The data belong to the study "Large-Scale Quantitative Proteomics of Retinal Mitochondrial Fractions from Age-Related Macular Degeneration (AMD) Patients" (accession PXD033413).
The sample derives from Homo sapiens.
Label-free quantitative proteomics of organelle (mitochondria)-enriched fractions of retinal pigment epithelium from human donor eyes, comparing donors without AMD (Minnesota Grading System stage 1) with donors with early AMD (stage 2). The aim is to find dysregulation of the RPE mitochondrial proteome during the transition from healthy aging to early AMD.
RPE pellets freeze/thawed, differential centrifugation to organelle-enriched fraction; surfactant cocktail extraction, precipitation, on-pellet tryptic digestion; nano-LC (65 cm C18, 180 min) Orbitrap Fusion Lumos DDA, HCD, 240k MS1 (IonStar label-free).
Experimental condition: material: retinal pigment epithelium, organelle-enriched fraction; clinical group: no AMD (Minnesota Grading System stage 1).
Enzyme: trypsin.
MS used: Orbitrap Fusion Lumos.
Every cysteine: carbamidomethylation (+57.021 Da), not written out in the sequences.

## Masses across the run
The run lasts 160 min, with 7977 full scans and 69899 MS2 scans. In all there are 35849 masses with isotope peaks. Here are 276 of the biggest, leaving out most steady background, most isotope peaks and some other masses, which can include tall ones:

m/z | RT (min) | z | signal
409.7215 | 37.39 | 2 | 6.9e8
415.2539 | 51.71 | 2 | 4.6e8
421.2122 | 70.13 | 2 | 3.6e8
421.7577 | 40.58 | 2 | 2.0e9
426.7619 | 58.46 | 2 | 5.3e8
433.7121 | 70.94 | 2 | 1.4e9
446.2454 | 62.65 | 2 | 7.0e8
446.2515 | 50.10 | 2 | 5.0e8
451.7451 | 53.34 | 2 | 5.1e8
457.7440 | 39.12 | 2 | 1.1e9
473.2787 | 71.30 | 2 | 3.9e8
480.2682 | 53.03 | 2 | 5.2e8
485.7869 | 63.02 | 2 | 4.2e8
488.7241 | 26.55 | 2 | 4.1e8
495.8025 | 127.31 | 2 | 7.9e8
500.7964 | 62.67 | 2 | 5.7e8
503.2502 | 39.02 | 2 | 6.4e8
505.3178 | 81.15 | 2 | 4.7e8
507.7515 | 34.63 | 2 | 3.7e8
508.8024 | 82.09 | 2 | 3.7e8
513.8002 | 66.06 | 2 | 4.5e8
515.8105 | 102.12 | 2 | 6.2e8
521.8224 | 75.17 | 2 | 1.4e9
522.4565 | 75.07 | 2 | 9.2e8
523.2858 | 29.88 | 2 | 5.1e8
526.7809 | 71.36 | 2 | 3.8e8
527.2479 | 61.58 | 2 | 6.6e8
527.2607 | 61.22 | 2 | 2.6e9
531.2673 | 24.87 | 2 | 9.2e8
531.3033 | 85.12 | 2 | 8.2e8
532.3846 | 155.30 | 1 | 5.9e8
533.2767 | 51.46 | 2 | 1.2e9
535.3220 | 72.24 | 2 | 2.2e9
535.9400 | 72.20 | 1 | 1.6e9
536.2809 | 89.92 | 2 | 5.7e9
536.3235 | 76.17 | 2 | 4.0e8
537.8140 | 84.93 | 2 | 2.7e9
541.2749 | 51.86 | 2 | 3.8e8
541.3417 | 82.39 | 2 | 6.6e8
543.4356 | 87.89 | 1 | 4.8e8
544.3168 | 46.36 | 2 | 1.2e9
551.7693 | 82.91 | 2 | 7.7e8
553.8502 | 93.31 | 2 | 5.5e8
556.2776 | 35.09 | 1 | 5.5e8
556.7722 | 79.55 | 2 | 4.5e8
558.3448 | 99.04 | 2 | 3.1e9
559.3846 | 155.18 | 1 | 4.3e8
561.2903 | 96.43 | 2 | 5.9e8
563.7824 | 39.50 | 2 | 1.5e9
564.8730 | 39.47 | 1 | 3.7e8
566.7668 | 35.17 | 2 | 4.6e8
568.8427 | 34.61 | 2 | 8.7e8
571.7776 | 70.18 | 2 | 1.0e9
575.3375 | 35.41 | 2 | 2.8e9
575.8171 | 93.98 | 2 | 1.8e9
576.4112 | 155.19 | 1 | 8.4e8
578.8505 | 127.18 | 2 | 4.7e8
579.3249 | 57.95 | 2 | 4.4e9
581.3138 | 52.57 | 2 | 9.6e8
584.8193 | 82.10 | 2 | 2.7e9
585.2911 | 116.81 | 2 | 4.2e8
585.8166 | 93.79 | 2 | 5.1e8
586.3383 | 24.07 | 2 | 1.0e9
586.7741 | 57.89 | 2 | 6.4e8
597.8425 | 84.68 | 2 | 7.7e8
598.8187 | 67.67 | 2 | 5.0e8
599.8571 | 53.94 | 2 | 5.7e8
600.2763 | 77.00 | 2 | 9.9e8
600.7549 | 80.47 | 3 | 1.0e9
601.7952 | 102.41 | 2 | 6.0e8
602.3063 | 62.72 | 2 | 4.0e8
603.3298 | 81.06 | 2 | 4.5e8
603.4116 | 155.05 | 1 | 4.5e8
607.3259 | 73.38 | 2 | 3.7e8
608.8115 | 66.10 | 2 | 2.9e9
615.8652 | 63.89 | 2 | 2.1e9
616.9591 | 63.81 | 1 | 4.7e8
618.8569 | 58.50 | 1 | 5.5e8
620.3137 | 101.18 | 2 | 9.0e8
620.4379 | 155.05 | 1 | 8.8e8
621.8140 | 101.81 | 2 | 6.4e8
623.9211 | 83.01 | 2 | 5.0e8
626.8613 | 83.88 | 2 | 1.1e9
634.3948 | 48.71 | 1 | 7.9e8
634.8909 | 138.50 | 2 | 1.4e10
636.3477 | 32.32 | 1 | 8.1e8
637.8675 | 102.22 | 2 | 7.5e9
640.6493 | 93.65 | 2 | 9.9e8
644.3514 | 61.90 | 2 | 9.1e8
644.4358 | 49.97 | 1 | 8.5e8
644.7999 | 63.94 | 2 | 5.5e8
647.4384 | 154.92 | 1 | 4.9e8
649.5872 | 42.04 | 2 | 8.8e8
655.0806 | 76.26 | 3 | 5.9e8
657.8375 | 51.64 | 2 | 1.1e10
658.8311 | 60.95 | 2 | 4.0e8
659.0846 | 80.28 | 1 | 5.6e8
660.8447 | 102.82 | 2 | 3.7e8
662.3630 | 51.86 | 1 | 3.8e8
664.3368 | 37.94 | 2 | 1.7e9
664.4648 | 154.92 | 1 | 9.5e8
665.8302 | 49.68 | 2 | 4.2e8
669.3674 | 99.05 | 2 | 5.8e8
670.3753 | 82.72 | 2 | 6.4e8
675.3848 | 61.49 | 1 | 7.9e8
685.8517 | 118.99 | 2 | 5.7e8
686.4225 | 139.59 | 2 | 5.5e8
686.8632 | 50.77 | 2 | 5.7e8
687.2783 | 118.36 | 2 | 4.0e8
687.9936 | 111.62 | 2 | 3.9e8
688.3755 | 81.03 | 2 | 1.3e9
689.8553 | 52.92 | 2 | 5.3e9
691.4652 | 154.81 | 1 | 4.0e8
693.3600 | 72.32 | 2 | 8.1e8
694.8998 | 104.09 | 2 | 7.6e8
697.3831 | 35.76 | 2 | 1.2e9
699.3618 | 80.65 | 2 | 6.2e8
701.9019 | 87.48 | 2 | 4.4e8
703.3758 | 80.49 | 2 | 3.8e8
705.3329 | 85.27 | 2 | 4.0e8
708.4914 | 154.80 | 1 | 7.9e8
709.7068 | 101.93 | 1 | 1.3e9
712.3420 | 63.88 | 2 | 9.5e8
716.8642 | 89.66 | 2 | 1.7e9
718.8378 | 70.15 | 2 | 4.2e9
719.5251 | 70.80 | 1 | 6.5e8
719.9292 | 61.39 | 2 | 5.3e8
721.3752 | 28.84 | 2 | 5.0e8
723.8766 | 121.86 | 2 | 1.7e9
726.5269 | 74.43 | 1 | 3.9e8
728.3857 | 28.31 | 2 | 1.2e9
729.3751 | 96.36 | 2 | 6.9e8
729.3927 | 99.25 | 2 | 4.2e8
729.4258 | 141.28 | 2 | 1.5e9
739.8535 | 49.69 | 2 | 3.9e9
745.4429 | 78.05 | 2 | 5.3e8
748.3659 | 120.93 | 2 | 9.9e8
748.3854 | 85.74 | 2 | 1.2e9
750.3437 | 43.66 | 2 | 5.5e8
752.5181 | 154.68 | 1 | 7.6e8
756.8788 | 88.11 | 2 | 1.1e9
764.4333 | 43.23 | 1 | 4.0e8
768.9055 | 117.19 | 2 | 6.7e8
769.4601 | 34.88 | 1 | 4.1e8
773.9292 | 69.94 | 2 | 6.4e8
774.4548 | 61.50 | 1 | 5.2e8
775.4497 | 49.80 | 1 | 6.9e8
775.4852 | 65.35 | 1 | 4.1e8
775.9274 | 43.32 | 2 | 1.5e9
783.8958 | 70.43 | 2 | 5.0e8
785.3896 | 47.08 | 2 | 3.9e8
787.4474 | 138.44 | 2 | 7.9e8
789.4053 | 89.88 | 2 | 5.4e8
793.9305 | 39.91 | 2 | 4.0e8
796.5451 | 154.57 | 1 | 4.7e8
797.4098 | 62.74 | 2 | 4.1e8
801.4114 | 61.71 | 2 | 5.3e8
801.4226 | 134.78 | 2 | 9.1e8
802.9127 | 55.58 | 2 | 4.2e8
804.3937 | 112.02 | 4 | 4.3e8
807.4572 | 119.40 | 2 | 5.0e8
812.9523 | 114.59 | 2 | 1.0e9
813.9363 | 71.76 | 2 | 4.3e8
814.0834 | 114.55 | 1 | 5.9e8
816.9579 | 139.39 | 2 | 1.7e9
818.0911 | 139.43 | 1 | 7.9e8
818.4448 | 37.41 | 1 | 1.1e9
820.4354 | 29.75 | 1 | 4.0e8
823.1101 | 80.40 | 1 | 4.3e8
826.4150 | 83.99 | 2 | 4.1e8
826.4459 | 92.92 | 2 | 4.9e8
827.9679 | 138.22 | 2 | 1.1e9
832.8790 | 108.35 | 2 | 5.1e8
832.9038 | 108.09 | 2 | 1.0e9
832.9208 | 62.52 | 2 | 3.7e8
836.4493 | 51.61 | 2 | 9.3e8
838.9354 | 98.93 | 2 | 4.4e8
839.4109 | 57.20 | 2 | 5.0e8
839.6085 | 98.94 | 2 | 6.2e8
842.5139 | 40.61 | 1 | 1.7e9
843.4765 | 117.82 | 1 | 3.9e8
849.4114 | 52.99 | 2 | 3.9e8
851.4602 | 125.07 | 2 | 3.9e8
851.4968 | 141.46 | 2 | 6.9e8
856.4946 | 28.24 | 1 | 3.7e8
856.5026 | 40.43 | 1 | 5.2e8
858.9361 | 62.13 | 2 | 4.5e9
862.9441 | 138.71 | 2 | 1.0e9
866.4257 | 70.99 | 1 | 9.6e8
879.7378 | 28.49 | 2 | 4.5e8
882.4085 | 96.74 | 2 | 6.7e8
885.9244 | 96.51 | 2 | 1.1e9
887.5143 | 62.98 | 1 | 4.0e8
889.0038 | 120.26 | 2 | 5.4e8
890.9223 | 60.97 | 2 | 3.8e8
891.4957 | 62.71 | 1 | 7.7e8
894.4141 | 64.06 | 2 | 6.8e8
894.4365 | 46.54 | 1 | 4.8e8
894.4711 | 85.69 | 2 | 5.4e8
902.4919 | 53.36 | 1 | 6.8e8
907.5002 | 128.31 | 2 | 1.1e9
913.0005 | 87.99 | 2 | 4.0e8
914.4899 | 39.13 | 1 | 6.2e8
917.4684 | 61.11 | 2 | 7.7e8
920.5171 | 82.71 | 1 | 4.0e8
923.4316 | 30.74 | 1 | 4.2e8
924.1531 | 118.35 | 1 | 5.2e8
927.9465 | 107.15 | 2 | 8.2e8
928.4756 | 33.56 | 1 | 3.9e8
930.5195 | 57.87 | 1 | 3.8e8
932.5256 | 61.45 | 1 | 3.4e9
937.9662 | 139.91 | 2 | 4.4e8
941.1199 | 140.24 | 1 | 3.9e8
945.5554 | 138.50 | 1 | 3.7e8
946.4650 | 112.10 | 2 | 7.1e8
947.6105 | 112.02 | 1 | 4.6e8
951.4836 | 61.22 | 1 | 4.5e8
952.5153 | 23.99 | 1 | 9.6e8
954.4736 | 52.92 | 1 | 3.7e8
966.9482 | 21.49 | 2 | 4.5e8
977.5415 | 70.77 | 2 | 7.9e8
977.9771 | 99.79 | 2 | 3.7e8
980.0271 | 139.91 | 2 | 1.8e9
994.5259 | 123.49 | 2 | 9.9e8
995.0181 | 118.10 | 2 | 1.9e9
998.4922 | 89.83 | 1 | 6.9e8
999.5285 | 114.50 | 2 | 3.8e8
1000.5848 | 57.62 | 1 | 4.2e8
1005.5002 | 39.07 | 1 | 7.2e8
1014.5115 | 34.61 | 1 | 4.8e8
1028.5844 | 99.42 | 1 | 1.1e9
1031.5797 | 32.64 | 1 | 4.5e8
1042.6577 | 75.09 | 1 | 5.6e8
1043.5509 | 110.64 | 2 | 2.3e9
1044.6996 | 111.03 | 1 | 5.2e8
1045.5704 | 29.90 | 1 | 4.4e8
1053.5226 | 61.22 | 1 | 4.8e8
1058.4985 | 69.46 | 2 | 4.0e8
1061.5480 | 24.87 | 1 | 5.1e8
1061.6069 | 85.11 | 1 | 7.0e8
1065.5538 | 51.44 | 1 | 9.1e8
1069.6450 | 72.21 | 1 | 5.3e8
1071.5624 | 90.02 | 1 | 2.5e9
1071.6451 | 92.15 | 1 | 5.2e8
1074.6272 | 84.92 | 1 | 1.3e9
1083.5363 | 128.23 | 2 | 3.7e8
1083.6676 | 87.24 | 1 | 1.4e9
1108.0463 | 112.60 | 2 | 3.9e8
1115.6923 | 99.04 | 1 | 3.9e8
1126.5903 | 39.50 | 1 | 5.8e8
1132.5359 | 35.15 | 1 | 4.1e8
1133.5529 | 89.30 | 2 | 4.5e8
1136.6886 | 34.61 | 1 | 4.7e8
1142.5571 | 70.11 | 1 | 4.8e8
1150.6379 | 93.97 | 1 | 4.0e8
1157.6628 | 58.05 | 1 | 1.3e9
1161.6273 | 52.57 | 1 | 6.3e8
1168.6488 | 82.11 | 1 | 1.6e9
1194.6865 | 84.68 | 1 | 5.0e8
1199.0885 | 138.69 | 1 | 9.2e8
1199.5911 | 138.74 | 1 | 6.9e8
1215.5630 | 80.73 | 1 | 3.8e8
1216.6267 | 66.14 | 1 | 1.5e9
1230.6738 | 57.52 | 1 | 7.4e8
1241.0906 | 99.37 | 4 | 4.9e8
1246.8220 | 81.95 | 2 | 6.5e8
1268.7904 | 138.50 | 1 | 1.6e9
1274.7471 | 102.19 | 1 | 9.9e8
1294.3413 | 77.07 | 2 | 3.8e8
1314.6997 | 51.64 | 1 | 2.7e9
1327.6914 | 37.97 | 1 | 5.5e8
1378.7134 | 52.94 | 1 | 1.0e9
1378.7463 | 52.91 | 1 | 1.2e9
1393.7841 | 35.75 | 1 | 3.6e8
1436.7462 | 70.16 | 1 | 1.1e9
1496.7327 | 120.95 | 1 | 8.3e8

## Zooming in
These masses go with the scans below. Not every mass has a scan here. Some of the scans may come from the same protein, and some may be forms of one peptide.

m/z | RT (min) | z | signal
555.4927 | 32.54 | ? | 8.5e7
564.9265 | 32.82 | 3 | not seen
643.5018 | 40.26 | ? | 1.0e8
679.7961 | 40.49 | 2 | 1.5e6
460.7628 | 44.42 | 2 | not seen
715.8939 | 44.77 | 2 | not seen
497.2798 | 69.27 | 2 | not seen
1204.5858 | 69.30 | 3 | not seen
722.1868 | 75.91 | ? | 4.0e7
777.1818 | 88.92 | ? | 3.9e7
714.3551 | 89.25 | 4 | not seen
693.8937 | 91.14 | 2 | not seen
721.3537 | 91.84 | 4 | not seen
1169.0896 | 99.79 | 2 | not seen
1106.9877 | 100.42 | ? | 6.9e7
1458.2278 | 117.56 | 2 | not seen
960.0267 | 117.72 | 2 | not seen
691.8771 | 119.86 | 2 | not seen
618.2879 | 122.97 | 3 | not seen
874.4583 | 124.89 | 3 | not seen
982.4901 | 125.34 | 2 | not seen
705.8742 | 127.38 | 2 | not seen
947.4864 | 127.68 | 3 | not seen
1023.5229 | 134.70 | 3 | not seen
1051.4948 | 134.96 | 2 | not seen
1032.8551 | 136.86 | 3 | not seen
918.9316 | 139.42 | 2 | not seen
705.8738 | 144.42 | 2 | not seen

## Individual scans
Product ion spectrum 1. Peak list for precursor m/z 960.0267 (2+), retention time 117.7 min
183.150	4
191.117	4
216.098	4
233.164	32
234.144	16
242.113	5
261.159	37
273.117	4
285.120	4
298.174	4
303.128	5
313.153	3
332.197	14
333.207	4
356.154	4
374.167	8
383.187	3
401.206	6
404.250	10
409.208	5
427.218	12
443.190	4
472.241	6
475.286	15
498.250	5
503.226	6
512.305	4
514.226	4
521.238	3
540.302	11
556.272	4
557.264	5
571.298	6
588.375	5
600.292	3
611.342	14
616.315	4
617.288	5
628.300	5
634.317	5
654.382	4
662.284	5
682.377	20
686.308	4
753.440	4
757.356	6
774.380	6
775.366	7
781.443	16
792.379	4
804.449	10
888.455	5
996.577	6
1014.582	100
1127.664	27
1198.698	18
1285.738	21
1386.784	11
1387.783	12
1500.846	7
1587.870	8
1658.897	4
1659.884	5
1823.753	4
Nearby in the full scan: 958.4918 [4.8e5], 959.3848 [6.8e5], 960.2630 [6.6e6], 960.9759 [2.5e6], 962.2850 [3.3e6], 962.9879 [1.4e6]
Assigned peaks:
- y2 +SK, 234.14
- y3 +V, 333.21
- y4 +A, 404.25
- y5 +A, 475.29
- y6 +I, 588.38
- y8 +SE, 804.45
- y10 +PI, 1014.58
- y11 +L, 1127.66
- y12 +A, 1198.70
- y13 +S, 1285.74
- y14 +T, 1386.78
- y15 +N, 1500.85
- y16 +S, 1587.87
- y17 +A, 1658.90
- b2 +IF, 261.16
- b3 +A, 332.20
- b6 +SNT, 634.32
- b8 +SA, 792.38
- y10-H2O, 996.58
- b6-H2O, 616.32
- b6-NH3, 617.29
- b8-H2O, 774.38
- b8-NH3, 775.37
- b9-NH3, 888.46
- a2, 233.16
- internal NT, 216.10
- internal ASN, 273.12
- internal SNT-H2O, 285.12
- internal PIS, 298.17
- internal SNT, 303.13
- internal ASNT, 374.17
- internal SEIA, 401.21
- internal PISE, 427.22
- internal PISEI, 540.30
- internal PISEIA, 611.34
- y14 13C, 1387.78
What it could be:
#1 IFASNTSALPISEIAAVSK: 99%
From: Trifunctional enzyme subunit alpha, mitochondrial (HADHA, P40939)

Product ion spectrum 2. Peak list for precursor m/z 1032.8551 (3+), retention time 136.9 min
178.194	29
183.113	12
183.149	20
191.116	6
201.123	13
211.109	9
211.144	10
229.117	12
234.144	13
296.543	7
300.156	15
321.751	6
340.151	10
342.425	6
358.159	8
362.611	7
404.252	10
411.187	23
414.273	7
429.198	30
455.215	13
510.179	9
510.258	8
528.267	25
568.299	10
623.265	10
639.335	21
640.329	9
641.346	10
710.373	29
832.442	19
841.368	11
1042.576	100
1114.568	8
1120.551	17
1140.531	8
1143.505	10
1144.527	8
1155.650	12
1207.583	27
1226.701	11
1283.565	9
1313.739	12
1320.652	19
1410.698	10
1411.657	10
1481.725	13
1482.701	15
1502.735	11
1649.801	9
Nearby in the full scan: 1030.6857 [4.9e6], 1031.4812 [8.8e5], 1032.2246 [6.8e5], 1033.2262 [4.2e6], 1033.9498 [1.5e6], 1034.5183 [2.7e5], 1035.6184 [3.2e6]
Assigned peaks:
- y2 +SK, 234.14
- y4 +AV, 404.25
- y8, 832.44
- y10 +PI, 1042.58
- y11 +L, 1155.65
- y12 +A, 1226.70
- y13 +S, 1313.74
- b2 +EV, 229.12
- b3 +E, 358.16
- b4 +A, 429.20
- b5 +V, 528.27
- b6 +I, 641.35
- b12, 1410.70
- b13 +A, 1481.73
- b2-H2O, 211.11
- b3-H2O, 340.15
- b4-H2O, 411.19
- b5-H2O, 510.26
- a2, 201.12
- internal IP-CO, 183.15
- internal IP, 211.14
- internal VEA, 300.16
- internal PIS[Formyl]E, 455.22
- internal PDHC, 510.18
- internal PIS[Formyl]EI, 568.30
- internal PDHCI, 623.27
- internal PIS[Formyl]EIA, 639.34
What it could be:
#1 EVEAVIPDHCIFASNTSALPIS[Formyl]EIAAVSK: 85%
From: Trifunctional enzyme subunit alpha, mitochondrial (HADHA, P40939)

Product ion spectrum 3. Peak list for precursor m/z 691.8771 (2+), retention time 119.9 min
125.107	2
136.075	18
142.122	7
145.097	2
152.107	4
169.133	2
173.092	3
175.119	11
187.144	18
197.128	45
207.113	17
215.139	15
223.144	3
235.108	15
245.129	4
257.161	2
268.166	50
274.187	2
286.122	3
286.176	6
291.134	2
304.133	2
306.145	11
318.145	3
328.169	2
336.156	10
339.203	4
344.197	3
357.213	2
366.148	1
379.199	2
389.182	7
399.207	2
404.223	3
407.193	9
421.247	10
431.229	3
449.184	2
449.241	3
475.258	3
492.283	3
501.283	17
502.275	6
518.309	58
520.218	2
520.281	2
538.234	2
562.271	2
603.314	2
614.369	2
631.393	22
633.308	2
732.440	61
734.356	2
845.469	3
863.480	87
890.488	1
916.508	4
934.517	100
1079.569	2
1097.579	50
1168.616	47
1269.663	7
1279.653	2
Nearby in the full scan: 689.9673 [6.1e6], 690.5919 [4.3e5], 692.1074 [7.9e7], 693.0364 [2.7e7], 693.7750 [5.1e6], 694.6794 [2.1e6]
Assigned peaks:
- y1 +R, 175.12
- y2 +V, 274.19
- y4 +PF, 518.31
- y5 +I, 631.39
- y6 +T, 732.44
- y7 +M, 863.48
- y8 +A, 934.52
- y9 +Y, 1097.58
- y10 +A, 1168.62
- y11 +T, 1269.66
- b2 +LT, 215.14
- b3 +A, 286.18
- b4 +Y, 449.24
- b5 +A, 520.28
- y2-NH3, 257.16
- y4-NH3, 501.28
- y5-NH3, 614.37
- y7-H2O, 845.47
- y8-H2O, 916.51
- y9-H2O, 1079.57
- b2-H2O, 197.13
- b3-H2O, 268.17
- b4-H2O, 431.23
- b6-H2O, 633.31
- b7-H2O, 734.36
- a2, 187.14
- a4, 421.25
- a5, 492.28
- internal TA-CO, 145.10
- internal TA, 173.09
- internal AY-CO, 207.11
- internal AY, 235.11
- internal PF, 245.13
- internal AMT-H2O, 286.12
- internal AMT, 304.13
- internal AYA, 306.15
- internal TAY-H2O, 318.15
- internal TAY, 336.16
- internal PFV, 344.20
- internal YAM, 366.15
- internal TAYA, 407.19
- Imm-Y, 136.08
What it could be:
#1 LTAYAMTIPFVR: 99%
From: Trifunctional enzyme subunit alpha, mitochondrial (HADHA, P40939)

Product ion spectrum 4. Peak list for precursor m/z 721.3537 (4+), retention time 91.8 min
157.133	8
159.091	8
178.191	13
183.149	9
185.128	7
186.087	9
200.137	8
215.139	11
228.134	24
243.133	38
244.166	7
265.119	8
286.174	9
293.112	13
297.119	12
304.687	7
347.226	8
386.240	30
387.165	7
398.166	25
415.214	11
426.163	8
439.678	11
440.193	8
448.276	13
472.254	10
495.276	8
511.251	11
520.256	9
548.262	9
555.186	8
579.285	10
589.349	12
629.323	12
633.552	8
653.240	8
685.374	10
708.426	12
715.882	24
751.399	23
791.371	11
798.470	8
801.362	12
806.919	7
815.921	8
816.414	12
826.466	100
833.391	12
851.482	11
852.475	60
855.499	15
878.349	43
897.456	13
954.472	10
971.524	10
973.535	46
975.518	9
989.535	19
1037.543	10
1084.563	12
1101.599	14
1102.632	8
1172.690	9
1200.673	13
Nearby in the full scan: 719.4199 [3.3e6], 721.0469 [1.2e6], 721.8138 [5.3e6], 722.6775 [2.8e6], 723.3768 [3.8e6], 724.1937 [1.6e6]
Assigned peaks:
- y3 +HMK, 415.21
- y7, 852.48
- y8 +H, 989.54
- y8 2+, 495.28
- y9 +I, 1102.63
- y13 2+, 715.88
- y14 2+ +A, 751.40
- y15 2+ +E, 815.92
- y16 2+ +Y, 897.46
- b2 +LA, 185.13
- b3 +T, 286.17
- b5 +MM, 548.26
- y15-H2O 2+, 806.92
- b6-H2O, 629.32
- a2, 157.13
- internal AGG, 186.09
What it could be:
#1 LATMMVQGQEYEAGGS[Formyl]VIHPLNLHMK: 35%
From: Prenylcysteine oxidase 1 (PCYOX1, Q9UHG3), if the peptide is right

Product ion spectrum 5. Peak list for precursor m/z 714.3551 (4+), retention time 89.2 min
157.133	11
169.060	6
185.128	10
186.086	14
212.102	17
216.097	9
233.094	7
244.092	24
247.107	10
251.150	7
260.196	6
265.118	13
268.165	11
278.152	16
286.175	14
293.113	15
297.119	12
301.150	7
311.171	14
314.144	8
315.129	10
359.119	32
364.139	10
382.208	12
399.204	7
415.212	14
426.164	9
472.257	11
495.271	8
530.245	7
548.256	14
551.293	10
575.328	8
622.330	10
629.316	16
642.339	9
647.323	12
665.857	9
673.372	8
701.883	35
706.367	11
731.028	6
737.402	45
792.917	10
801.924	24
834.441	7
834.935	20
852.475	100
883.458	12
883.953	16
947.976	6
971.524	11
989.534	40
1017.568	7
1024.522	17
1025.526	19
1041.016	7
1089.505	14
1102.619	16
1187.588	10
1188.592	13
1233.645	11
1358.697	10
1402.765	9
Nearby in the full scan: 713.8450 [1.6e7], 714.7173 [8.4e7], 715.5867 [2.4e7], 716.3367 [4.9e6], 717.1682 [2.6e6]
Assigned peaks:
- y2 +MK, 278.15
- y3 +H, 415.21
- y5 +NL, 642.34
- y7 +PL, 852.48
- y8 +H, 989.53
- y8 2+, 495.27
- y9 +I, 1102.62
- y12 2+ +GSV, 673.37
- y13 +G, 1402.77
- y13 2+, 701.88
- y14 2+ +A, 737.40
- y15 2+ +E, 801.92
- y16 2+ +Y, 883.46
- y17 2+ +E, 947.98
- b2 +LA, 185.13
- b3 +T, 286.18
- b5 +MM, 548.26
- b6 +V, 647.32
- b10, 1089.51
- y15-H2O 2+, 792.92
- b3-H2O, 268.17
- b4-H2O, 399.20
- b5-H2O, 530.25
- b6-H2O, 629.32
- a2, 157.13
- internal QG, 186.09
- internal TM, 233.09
- internal IH, 251.15
- internal EY-CO, 265.12
- internal EY, 293.11
- internal GQE-H2O, 297.12
- internal GGSV, 301.15
- internal QGQ, 314.14
- internal GQE, 315.13
- internal PLNLH, 575.33
- internal PLNLHM, 706.37
- y16 2+ 13C, 883.95
What it could be:
#1 LATMMVQGQEYEAGGSVIHPLNLHMK: 99%
From: Prenylcysteine oxidase 1 (PCYOX1, Q9UHG3)

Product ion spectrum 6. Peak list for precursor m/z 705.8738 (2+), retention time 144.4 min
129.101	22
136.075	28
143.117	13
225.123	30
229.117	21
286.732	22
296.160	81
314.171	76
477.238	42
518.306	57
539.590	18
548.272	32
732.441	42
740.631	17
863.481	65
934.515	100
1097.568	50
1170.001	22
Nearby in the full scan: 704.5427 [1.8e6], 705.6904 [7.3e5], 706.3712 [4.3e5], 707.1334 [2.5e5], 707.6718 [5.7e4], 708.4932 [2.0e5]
Assigned peaks:
- y4, 518.31
- y6 +TI, 732.44
- y7 +M, 863.48
- y8 +A, 934.52
- b3 +[Formyl]-LTA, 314.17
- b4 +Y, 477.24
- b5 +A, 548.27
- b2-H2O, 225.12
- b3-H2O, 296.16
- Imm-Y, 136.08
What it could be:
#1 [Formyl]-LTAYAMTIPFVR: 40%
From: Trifunctional enzyme subunit alpha, mitochondrial (HADHA, P40939), if the peptide is right

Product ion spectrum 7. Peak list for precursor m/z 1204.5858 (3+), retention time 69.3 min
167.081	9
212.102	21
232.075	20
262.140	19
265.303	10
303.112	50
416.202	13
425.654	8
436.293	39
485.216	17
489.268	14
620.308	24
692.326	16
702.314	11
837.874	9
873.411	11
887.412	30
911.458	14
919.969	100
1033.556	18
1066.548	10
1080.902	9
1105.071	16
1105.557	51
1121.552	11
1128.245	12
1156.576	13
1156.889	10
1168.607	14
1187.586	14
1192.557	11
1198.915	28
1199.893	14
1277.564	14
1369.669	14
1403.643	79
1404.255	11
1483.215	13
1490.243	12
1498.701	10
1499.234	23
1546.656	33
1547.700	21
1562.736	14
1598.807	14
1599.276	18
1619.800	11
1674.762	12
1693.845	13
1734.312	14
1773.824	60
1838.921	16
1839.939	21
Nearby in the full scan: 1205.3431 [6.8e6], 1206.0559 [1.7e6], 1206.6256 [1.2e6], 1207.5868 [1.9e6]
Assigned peaks:
- y2 +DK, 262.14
- y4 +NL, 489.27
- y5 +M, 620.31
- y11, 1192.56
- y13 +PN, 1403.64
- y13 2+, 702.31
- y17, 1838.92
- y17 2+, 919.97
- y19 2+ +KV, 1033.56
- y25 2+, 1369.67
- y27 2+ +EE, 1498.70
- y29 2+ +SI, 1598.81
- b2 +AC, 232.08
- b3 +A, 303.11
- b4 +L, 416.20
- b11, 1277.56
- b14 +PGD, 1546.66
- b15 +K, 1674.76
- b15 2+, 837.87
- b16 +V, 1773.82
- b16 2+, 887.41
- b20 2+, 1105.07
- y17-NH3 2+, 911.46
- b5-H2O, 485.22
- precursor-NH3 3+, 1198.92
- internal PN, 212.10
- internal PPIK, 436.29
- y17 13C, 1839.94
What it could be:
#1 ACALSIEESCRPGDKVPPIKPNAGEESVMNLDK: 90%
From: Succinate dehydrogenase [ubiquinone] flavoprotein subunit, mitochondrial (SDHA, P31040)

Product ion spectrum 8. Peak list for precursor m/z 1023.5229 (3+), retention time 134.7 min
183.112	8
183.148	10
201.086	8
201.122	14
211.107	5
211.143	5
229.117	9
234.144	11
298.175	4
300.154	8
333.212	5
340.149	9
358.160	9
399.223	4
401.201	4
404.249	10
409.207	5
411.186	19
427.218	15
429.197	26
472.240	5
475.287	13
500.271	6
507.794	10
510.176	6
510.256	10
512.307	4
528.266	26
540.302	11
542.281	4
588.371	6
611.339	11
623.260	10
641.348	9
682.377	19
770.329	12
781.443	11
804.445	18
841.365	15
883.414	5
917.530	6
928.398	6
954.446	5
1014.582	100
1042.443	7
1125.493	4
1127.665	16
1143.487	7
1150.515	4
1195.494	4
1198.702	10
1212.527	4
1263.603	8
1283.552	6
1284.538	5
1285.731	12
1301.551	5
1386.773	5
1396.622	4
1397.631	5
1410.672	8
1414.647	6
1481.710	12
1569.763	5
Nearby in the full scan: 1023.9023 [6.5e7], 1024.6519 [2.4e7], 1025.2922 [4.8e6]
Compared with scan 2, the neutral mass is about 28.00 Da lighter. Recurring here: scan 2's b3, b4, b5, b6, b12, b13, y2 and y4. Moved by the same mass: that scan's y8 to 804.45, y10 to 1014.58, y11 to 1127.67, y12 to 1198.70, y13 to 1285.73.
Assigned peaks:
- y2 +SK, 234.14
- y3 +V, 333.21
- y4 +A, 404.25
- y5 +A, 475.29
- y6 +I, 588.37
- y8 +SE, 804.45
- y9 +I, 917.53
- y10 +P, 1014.58
- y10 2+, 507.79
- y11 +L, 1127.67
- y12 +A, 1198.70
- y13 +S, 1285.73
- y14 +T, 1386.77
- b2 +EV, 229.12
- b3 +E, 358.16
- b4 +A, 429.20
- b5 +V, 528.27
- b6 +I, 641.35
- b10, 1150.52
- b11 +I, 1263.60
- b12 +F, 1410.67
- b13 +A, 1481.71
- b2-H2O, 211.11
- b3-H2O, 340.15
- b4-H2O, 411.19
- b5-H2O, 510.26
- b16-H2O 2+, 883.41
- a2, 201.12
- a4, 401.20
- a5, 500.27
- internal IP-CO, 183.15
- internal EA, 201.09
- internal IP, 211.14
- internal PIS, 298.18
- internal VEA, 300.15
- internal VEAV, 399.22
- internal PISE, 427.22
- internal PDHC, 510.18
- internal PISEI, 540.30
- internal PISEIA, 611.34
- internal PDHCI, 623.26
- internal PDHCIF, 770.33
What it could be:
#1 EVEAVIPDHCIFASNTSALPISEIAAVSK: 99%
From: Trifunctional enzyme subunit alpha, mitochondrial (HADHA, P40939)

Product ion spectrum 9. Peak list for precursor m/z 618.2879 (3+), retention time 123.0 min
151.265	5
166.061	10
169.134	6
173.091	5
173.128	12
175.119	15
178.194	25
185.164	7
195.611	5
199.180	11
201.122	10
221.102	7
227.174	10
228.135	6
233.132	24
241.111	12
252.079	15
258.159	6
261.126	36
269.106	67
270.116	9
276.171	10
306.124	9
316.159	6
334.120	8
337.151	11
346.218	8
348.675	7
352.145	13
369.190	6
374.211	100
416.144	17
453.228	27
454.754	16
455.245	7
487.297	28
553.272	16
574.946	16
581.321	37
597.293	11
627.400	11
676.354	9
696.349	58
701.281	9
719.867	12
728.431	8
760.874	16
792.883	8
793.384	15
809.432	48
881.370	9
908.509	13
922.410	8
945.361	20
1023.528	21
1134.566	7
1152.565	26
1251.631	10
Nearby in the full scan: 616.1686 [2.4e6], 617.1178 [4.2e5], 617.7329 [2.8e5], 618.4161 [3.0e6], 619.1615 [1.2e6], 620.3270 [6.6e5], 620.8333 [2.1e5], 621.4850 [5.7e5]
Assigned peaks:
- y1 +R, 175.12
- y3 +FM, 453.23
- y4 +K, 581.32
- y5 +D, 696.35
- y5 2+, 348.68
- y6 +L, 809.43
- y7 +V, 908.51
- y7 2+, 454.75
- y8 +D, 1023.53
- y9 +E, 1152.57
- y10 +V, 1251.63
- y12 2+ +M[Oxidation]W, 792.88
- b2 +MH, 269.11
- b3 +M[Oxidation], 416.14
- b5 +WV, 701.28
- b7 +ED, 945.36
- y9-H2O, 1134.57
- b3-CH4SO, 352.15
- a2, 241.11
- internal KF, 276.17
- internal M[Oxidation]W-CO, 306.12
- internal M[Oxidation]W, 334.12
- y12 2+ 13C, 793.38
What it could be:
#1 MHM[Oxidation]WVEDVLDKFMR: 99%
From: Prenylcysteine oxidase 1 (PCYOX1, Q9UHG3)

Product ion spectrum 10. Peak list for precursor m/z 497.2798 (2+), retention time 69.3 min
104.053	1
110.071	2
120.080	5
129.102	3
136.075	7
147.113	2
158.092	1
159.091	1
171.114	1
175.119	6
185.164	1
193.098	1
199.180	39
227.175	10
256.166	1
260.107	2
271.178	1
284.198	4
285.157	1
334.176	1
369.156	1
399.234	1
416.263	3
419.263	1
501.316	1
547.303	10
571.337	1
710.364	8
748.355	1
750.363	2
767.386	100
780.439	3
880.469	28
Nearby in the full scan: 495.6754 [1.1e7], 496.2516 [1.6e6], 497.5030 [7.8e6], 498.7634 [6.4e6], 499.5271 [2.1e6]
Assigned peaks:
- y1 +R, 175.12
- y3 +QL, 416.26
- y4 +M, 547.30
- y5 +Y, 710.36
- y6 +G, 767.39
- y7 +L, 880.47
- b2 +IL, 227.18
- b3 +G, 284.20
- y1-NH3, 158.09
- y2-NH3, 271.18
- y3-NH3, 399.23
- y6-NH3, 750.36
- a2, 199.18
- internal LG, 171.11
- internal MQ, 260.11
- internal LGY, 334.18
- Imm-M, 104.05
- Imm-Y, 136.08
What it could be:
#1 ILGYMQLR: 99%
From: NADH-ubiquinone oxidoreductase chain 1 (MT-ND1, P03886)

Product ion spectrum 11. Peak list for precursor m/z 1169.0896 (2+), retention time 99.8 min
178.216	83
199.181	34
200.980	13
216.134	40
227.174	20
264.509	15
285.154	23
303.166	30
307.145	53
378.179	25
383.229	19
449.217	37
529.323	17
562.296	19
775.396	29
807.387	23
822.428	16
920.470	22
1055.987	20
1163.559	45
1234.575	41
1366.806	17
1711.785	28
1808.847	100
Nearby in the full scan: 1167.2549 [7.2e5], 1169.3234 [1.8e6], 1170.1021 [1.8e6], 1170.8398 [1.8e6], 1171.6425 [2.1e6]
Assigned peaks:
- y2 +CK, 307.15
- y3 +A, 378.18
- y4 +A, 449.22
- y5 +L, 562.30
- y7 +NM, 807.39
- y8 +I, 920.47
- y11 +GAD, 1163.56
- y12 +A, 1234.58
- y16, 1711.79
- y17 +P, 1808.85
- y20 2+ +SSK, 1055.99
- b2 +LI, 227.17
- b4-H2O, 383.23
- a2, 199.18
- internal SK, 216.13
- internal SSK-H2O, 285.15
- internal SSK, 303.17
What it could be:
#1 LISSKPGCFIAGADINMLAACK: 99%
From: Trifunctional enzyme subunit alpha, mitochondrial (HADHA, P40939)

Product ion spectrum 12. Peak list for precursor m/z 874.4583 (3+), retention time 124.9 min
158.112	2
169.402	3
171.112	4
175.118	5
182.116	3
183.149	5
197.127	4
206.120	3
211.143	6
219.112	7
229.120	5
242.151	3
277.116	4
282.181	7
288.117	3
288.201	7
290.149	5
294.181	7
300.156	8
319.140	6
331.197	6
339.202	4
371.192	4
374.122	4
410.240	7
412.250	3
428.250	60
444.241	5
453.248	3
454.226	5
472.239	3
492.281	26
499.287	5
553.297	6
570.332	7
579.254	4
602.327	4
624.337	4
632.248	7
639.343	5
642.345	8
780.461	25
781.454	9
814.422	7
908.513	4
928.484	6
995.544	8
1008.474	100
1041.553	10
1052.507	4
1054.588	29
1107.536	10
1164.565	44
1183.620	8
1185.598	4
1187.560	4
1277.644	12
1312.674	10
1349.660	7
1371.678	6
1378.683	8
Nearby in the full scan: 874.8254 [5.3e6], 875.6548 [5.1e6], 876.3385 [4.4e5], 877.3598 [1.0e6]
Assigned peaks:
- y3 +PSK, 331.20
- y4 +P, 428.25
- y5 +A, 499.29
- y6 +A, 570.33
- y8 +PL, 780.46
- y9 +Q, 908.51
- y10 +S, 995.54
- b2 +VA, 171.11
- b5 +SSV, 444.24
- b8 +EQL, 814.42
- b9 +N, 928.48
- b10 +I, 1041.55
- y4-H2O, 410.24
- y6-NH3, 553.30
- internal PLA, 282.18
- internal QPL, 339.20
- internal EQL, 371.19
What it could be:
#1 VASSVEQLNIIEDEVSQPLAAPPSK: 99%
From: Membrane-associated phosphatidylinositol transfer protein 2 (PITPNM2, Q9BZ72)

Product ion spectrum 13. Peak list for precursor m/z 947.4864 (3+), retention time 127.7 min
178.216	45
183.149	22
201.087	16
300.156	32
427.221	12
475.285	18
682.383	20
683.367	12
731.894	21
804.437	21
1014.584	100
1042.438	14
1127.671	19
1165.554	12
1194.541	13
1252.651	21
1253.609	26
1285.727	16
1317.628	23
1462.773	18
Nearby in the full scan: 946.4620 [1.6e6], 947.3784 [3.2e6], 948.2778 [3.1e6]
Against scan 8, this peptide measures about 228.11 Da lighter. Shared peaks include that scan's y5, y8, y10, y11 and y13. Shifted by that mass: scan 8's b4 to 201.09 (b2 here), b5 to 300.16 (b3 here), b13 to 1253.61 (b11 here).
Assigned peaks:
- y5, 475.29
- y8 +SEI, 804.44
- y10 +PI, 1014.58
- y11 +L, 1127.67
- y13 +SA, 1285.73
- b2 +EA, 201.09
- b3 +V, 300.16
- b11, 1253.61
- internal PISE, 427.22
What it could be:
#1 EAVIPDHCIFASNTSALPISEIAAVSK: 90%
From: Trifunctional enzyme subunit alpha, mitochondrial (HADHA, P40939)

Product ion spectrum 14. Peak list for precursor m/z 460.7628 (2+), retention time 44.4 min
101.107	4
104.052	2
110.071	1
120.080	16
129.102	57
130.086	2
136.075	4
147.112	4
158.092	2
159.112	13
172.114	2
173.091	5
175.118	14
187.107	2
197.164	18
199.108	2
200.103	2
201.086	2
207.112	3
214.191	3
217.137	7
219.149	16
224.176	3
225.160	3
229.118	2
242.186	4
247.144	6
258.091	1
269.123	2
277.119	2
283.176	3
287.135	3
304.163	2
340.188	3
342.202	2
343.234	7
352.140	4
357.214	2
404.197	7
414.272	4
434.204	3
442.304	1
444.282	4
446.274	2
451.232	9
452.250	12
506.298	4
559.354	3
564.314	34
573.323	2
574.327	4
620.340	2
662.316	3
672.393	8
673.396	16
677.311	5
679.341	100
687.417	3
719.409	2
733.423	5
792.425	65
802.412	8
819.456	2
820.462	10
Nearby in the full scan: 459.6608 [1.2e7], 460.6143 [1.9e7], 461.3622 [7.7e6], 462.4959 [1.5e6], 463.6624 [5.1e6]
Assigned peaks:
- y1 +R, 175.12
- y2 +E, 304.16
- y3 +F, 451.23
- y4 +L, 564.31
- y5 +D, 679.34
- y6 +I, 792.43
- b2 +KI, 242.19
- b3 +D, 357.21
- y1-NH3, 158.09
- y2-NH3, 287.14
- y3-NH3, 434.20
- y5-NH3, 662.32
- b2-H2O, 224.18
- b2-NH3, 225.16
- b3-NH3, 340.19
- a1, 101.11
- a2, 214.19
- precursor-NH3 2+, 452.25
- internal ID, 229.12
- internal FE, 277.12
- internal IDL, 342.20
- Imm-F, 120.08
What it could be:
#1 KIDLFER: 99%
From: Prenylcysteine oxidase 1 (PCYOX1, Q9UHG3)

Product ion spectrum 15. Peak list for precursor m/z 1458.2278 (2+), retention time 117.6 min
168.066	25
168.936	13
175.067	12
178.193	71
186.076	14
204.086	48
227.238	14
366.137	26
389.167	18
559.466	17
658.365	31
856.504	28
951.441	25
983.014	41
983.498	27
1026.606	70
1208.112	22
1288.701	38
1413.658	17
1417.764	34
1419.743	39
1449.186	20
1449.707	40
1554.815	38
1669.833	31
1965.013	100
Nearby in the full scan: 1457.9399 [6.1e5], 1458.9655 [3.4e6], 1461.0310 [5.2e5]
Assigned peaks:
- y8, 658.37
- y10 +VV, 856.50
- y12 +AV, 1026.61
- y14 +FD, 1288.70
- y16 +HE, 1554.82
- y17 +D, 1669.83
- y20 +PVV, 1965.01
- y20 2+, 983.01
- b4, 389.17
- b9, 951.44
- precursor-NH3 2+, 1449.71
What it could be:
#1 VSDSISAQYPVVDHEFDAVVVGAGGAGLR: 90%
From: Succinate dehydrogenase [ubiquinone] flavoprotein subunit, mitochondrial (SDHA, P31040)

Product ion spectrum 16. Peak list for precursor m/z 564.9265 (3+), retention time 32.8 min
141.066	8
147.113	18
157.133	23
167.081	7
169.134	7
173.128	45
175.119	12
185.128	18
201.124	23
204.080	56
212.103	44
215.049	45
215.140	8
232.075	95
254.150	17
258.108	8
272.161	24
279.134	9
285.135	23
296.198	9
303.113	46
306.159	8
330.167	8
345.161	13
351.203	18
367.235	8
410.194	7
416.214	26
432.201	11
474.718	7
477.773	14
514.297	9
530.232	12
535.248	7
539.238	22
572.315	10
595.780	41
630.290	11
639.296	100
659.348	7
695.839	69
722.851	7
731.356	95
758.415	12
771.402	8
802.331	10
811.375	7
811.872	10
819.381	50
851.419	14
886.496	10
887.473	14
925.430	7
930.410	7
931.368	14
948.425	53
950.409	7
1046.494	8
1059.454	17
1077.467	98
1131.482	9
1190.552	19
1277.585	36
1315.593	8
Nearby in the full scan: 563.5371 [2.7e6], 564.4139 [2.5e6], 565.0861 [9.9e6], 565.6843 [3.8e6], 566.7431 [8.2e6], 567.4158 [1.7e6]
Assigned peaks:
- y1 +K, 147.11
- y4 +PGD, 416.21
- y5 +R, 572.32
- y7 +SC, 819.38
- y7 2+, 410.19
- y8 +E, 948.43
- y8 2+, 474.72
- y9 +E, 1077.47
- y9 2+, 539.24
- y10 +I, 1190.55
- y10 2+, 595.78
- y12 2+ +LS, 695.84
- y13 2+ +A, 731.36
- y14 2+ +C, 811.38
- b2 +AC, 232.08
- b3 +A, 303.11
- y8-H2O, 930.41
- y9-H2O, 1059.45
- y9-H2O 2+, 530.23
- a2, 204.08
- internal AL-CO, 157.13
- internal LS-CO, 173.13
- internal AL, 185.13
- internal LS, 201.12
- internal ALS-H2O, 254.15
- internal ALS, 272.16
- internal SIE, 330.17
- internal CAL, 345.16
- y14 2+ 13C, 811.87
What it could be:
#1 ACALSIEESCRPGDK: 99%
From: Succinate dehydrogenase [ubiquinone] flavoprotein subunit, mitochondrial (SDHA, P31040)

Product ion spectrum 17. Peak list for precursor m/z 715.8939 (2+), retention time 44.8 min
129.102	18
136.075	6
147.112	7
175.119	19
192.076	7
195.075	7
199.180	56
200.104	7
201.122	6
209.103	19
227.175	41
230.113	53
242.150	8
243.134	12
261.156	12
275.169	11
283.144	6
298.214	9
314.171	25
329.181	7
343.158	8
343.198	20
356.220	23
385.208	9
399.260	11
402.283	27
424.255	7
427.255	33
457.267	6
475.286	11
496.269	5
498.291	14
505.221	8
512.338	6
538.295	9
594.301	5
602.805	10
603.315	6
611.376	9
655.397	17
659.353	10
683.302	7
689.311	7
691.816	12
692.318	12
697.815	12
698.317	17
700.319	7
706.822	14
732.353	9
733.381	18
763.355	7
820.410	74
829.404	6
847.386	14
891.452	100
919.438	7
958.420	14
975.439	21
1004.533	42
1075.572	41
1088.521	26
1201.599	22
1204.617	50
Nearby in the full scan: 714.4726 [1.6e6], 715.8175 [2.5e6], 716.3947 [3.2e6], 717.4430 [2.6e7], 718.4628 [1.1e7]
Assigned peaks:
- y1 +K, 147.11
- y3 +VR, 402.28
- y6 +SED, 733.38
- y7 +S, 820.41
- y8 +A, 891.45
- y9 +L, 1004.53
- y10 +A, 1075.57
- y10 2+, 538.30
- y11 +E, 1204.62
- y11 2+, 602.81
- y12 2+ +L, 659.35
- b2 +IL, 227.18
- b3 +E, 356.22
- b4 +A, 427.26
- b6 +LA, 611.38
- y1-H2O, 129.10
- y11-NH3 2+, 594.30
- a2, 199.18
- a4, 399.26
- internal LE, 243.13
- internal LEA, 314.17
- internal ALAS, 343.20
- internal EALA, 385.21
What it could be:
#1 ILEALASSEDVRK: 99%
From: Leucyl-cystinyl aminopeptidase (LNPEP, Q9UIQ6)

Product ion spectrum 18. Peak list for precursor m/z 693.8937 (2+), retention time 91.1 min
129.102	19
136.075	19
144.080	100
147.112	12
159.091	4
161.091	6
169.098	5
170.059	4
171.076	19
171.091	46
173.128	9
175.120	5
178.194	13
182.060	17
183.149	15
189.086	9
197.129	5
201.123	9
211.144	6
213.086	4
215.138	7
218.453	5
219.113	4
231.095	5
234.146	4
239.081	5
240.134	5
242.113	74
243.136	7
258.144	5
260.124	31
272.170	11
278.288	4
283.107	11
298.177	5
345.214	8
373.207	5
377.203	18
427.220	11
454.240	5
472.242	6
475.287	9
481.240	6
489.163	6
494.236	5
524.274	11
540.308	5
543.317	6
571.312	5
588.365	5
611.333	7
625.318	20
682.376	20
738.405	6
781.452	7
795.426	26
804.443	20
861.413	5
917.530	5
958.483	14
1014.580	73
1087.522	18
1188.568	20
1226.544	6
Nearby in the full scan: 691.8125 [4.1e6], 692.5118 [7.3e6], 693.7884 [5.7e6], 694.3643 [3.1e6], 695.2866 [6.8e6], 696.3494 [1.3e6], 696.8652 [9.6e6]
Compared with scan 1, this peptide measures about 532.27 Da lighter. Shared peaks include that scan's y2, y5, y6, y8 and y10.
Assigned peaks:
- y1 +K, 147.11
- y2 +S, 234.15
- y5 +AAV, 475.29
- y6 +I, 588.37
- y8 +SE, 804.44
- y9 +I, 917.53
- y10 +P, 1014.58
- b2 +TS, 189.09
- b3 +A, 260.12
- b4 +L, 373.21
- y1-H2O, 129.10
- b2-H2O, 171.08
- b3-H2O, 242.11
- a2, 161.09
- a4, 345.21
- internal AVS-H2O, 240.13
- internal AVS, 258.14
- internal PIS, 298.18
- internal PISE, 427.22
What it could be:
#1 TSALPISEIAAVSK: 99%
From: Trifunctional enzyme subunit alpha, mitochondrial (HADHA, P40939)

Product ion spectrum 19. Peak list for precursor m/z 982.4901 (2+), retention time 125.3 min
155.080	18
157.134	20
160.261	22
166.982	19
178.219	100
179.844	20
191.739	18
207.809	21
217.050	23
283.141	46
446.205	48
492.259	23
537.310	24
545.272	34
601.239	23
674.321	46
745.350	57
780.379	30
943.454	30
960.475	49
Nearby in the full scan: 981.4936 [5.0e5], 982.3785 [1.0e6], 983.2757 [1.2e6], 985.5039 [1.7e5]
Assigned peaks:
- b4, 446.21
- b5 +V, 545.27
- b6 +E, 674.32
- b7 +A, 745.35
What it could be:
#1 VAQM[Oxidation]VEARIQTQEESTK: 30%
From: Transmembrane channel-like protein 3 (TMC3, Q7Z5M5), if the peptide is right

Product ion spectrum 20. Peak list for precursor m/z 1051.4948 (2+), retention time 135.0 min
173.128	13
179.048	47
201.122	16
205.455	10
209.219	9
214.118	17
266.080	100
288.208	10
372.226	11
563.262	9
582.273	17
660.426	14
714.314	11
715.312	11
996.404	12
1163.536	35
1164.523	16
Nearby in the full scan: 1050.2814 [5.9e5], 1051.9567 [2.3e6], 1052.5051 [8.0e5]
Assigned peaks:
- y1 +C, 179.05
- y2 +S, 266.08
- b2 +VN, 214.12
- b11, 1163.54
- internal SL-CO, 173.13
- internal SL, 201.12
What it could be:
#1 VNYGQSTDINAFVGAVSLSC: 60%
From: Prenylcysteine oxidase 1 (PCYOX1, Q9UHG3), if the peptide is right

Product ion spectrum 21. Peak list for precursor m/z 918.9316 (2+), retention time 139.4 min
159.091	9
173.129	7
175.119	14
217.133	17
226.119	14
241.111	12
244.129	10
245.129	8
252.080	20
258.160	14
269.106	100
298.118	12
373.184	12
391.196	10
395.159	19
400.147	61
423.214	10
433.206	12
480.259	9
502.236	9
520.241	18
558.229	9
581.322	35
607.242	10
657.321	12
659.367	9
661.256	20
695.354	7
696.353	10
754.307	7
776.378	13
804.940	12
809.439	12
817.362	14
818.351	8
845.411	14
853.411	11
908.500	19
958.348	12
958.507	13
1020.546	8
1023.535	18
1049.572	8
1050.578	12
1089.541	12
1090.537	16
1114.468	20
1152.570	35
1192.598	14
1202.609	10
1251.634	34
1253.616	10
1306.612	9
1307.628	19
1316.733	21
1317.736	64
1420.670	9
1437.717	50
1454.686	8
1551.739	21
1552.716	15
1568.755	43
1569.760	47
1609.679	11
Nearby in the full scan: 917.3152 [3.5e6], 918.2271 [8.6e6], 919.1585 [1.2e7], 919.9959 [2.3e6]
Against scan 9, the neutral mass is about 15.99 Da lighter. Shared peaks include that scan's y1, y4, y5, y6, y7, y8, y9 and y10. Shifted by that mass: scan 9's b3 to 400.15.
Assigned peaks:
- y1 +R, 175.12
- y4 +KFM, 581.32
- y5 +D, 696.35
- y6 +L, 809.44
- y7 +V, 908.50
- y8 +D, 1023.54
- y9 +E, 1152.57
- y10 +V, 1251.63
- y11 +W, 1437.72
- y12 +M, 1568.76
- y13 2+ +H, 853.41
- b2 +MH, 269.11
- b3 +M, 400.15
- y12-NH3, 1551.74
- a2, 241.11
- internal DK, 244.13
- internal DKF, 391.20
- Imm-W, 159.09
- y12 13C, 1569.76
What it could be:
#1 MHMWVEDVLDKFMR: 99%
From: Prenylcysteine oxidase 1 (PCYOX1, Q9UHG3)

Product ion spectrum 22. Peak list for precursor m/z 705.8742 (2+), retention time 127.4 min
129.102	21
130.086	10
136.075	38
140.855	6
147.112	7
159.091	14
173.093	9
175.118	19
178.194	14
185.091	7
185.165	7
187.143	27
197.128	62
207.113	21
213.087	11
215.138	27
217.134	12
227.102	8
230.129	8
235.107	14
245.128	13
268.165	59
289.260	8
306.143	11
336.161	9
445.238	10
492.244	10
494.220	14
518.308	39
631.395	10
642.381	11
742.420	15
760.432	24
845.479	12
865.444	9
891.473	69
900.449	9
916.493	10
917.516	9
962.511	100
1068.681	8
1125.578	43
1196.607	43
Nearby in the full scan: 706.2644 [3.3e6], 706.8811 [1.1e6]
Compared with scan 3, this peptide measures about 27.99 Da heavier. The peaks in common include scan 3's b2, y1, y4 and y5. Moved by the same mass: scan 3's y6 to 760.43, y7 to 891.47, y8 to 962.51, y9 to 1125.58, y10 to 1196.61.
Assigned peaks:
- y1 +R, 175.12
- y4 +PFV, 518.31
- y5 +I, 631.40
- y6 +T[Formyl], 760.43
- y7 +M, 891.47
- y8 +A, 962.51
- y9 +Y, 1125.58
- y10 +A, 1196.61
- b2 +LT, 215.14
- y6-H2O, 742.42
- b2-H2O, 197.13
- b3-H2O, 268.17
- a2, 187.14
- internal TA, 173.09
- internal AY-CO, 207.11
- internal PF-CO, 217.13
- internal AY, 235.11
- internal PF, 245.13
- internal AYA, 306.14
- Imm-Y, 136.08
What it could be:
#1 LTAYAMT[Formyl]IPFVR: 90%
From: Trifunctional enzyme subunit alpha, mitochondrial (HADHA, P40939)

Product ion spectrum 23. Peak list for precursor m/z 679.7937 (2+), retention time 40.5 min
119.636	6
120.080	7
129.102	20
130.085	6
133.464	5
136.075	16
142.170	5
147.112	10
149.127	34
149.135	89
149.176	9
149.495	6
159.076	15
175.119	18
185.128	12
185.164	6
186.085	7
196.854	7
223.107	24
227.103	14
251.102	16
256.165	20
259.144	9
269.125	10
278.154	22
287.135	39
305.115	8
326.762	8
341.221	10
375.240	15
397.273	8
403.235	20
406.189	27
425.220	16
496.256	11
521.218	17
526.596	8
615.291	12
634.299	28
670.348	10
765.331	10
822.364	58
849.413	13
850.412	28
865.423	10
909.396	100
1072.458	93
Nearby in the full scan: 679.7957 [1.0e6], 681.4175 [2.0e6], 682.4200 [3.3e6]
Assigned peaks:
- y1 +R, 175.12
- y3 +CA, 406.19
- y4 +D, 521.22
- y5 +L, 634.30
- y6 +M, 765.33
- y7 +G, 822.36
- y8 +S, 909.40
- y9 +Y, 1072.46
- b2 +TG, 159.08
- b3 +Q, 287.14
- b3-H2O, 269.13
- a3, 259.14
- internal YS-CO, 223.11
- internal YS, 251.10
- Imm-Y, 136.08
What it could be:
#1 TGQYSGMLDCAR: 99%
From: Mitochondrial adenyl nucleotide antiporter SLC25A25 (SLC25A25, Q6KCM7)

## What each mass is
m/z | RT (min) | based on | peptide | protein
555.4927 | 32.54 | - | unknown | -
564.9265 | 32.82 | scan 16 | ACALSIEESCRPGDK | SDHA
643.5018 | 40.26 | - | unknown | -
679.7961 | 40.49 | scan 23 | TGQYSGMLDCAR | SLC25A25
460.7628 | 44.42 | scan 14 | KIDLFER | PCYOX1
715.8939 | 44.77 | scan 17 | ILEALASSEDVRK | LNPEP
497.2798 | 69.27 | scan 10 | ILGYMQLR | MT-ND1
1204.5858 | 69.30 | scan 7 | ACALSIEESCRPGDKVPPIKPNAGEESVMNLDK | SDHA
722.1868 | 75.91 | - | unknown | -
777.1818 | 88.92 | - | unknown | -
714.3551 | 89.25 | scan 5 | LATMMVQGQEYEAGGSVIHPLNLHMK | PCYOX1
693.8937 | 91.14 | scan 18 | TSALPISEIAAVSK | HADHA
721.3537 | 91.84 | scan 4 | LATMMVQGQEYEAGGS[Formyl]VIHPLNLHMK (only a guess) | PCYOX1, if the peptide is right
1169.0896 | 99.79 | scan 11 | LISSKPGCFIAGADINMLAACK | HADHA
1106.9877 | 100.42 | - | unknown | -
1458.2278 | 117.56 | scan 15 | VSDSISAQYPVVDHEFDAVVVGAGGAGLR | SDHA
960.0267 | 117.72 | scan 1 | IFASNTSALPISEIAAVSK | HADHA
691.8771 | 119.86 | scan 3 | LTAYAMTIPFVR | HADHA
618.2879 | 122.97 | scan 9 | MHM[Oxidation]WVEDVLDKFMR | PCYOX1
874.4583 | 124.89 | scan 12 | VASSVEQLNIIEDEVSQPLAAPPSK | PITPNM2
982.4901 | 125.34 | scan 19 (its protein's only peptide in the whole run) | VAQM[Oxidation]VEARIQTQEESTK (only a guess) | TMC3, if the peptide is right (rests on one peptide)
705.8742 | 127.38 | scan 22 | LTAYAMT[Formyl]IPFVR | HADHA
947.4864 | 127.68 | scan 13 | EAVIPDHCIFASNTSALPISEIAAVSK | HADHA
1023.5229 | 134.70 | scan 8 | EVEAVIPDHCIFASNTSALPISEIAAVSK | HADHA
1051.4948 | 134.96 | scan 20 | VNYGQSTDINAFVGAVSLSC (uncertain) | PCYOX1, if the peptide is right
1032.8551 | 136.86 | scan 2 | EVEAVIPDHCIFASNTSALPIS[Formyl]EIAAVSK | HADHA
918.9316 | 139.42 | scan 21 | MHMWVEDVLDKFMR | PCYOX1
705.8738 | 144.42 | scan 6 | [Formyl]-LTAYAMTIPFVR (only a guess) | HADHA, if the peptide is right

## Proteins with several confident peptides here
- Scans 1, 2, 3, 8, 11, 13, 18 and 22: 6 peptides of Trifunctional enzyme subunit alpha, mitochondrial (HADHA, P40939). These scans cover residues 90-111, 268-279 and 461-489 of its 763 residues. Scan 6 may belong here too.
- Scans 5, 9, 14 and 21: 3 peptides of Prenylcysteine oxidase 1 (PCYOX1, Q9UHG3). These scans cover residues 62-68, 75-100 and 152-165 of its 505 residues. Scans 4 and 20 may belong here too.
- Scans 7, 15 and 16: 3 peptides of Succinate dehydrogenase [ubiquinone] flavoprotein subunit, mitochondrial (SDHA, P31040). These scans cover residues 47-75 and 466-498 of its 664 residues.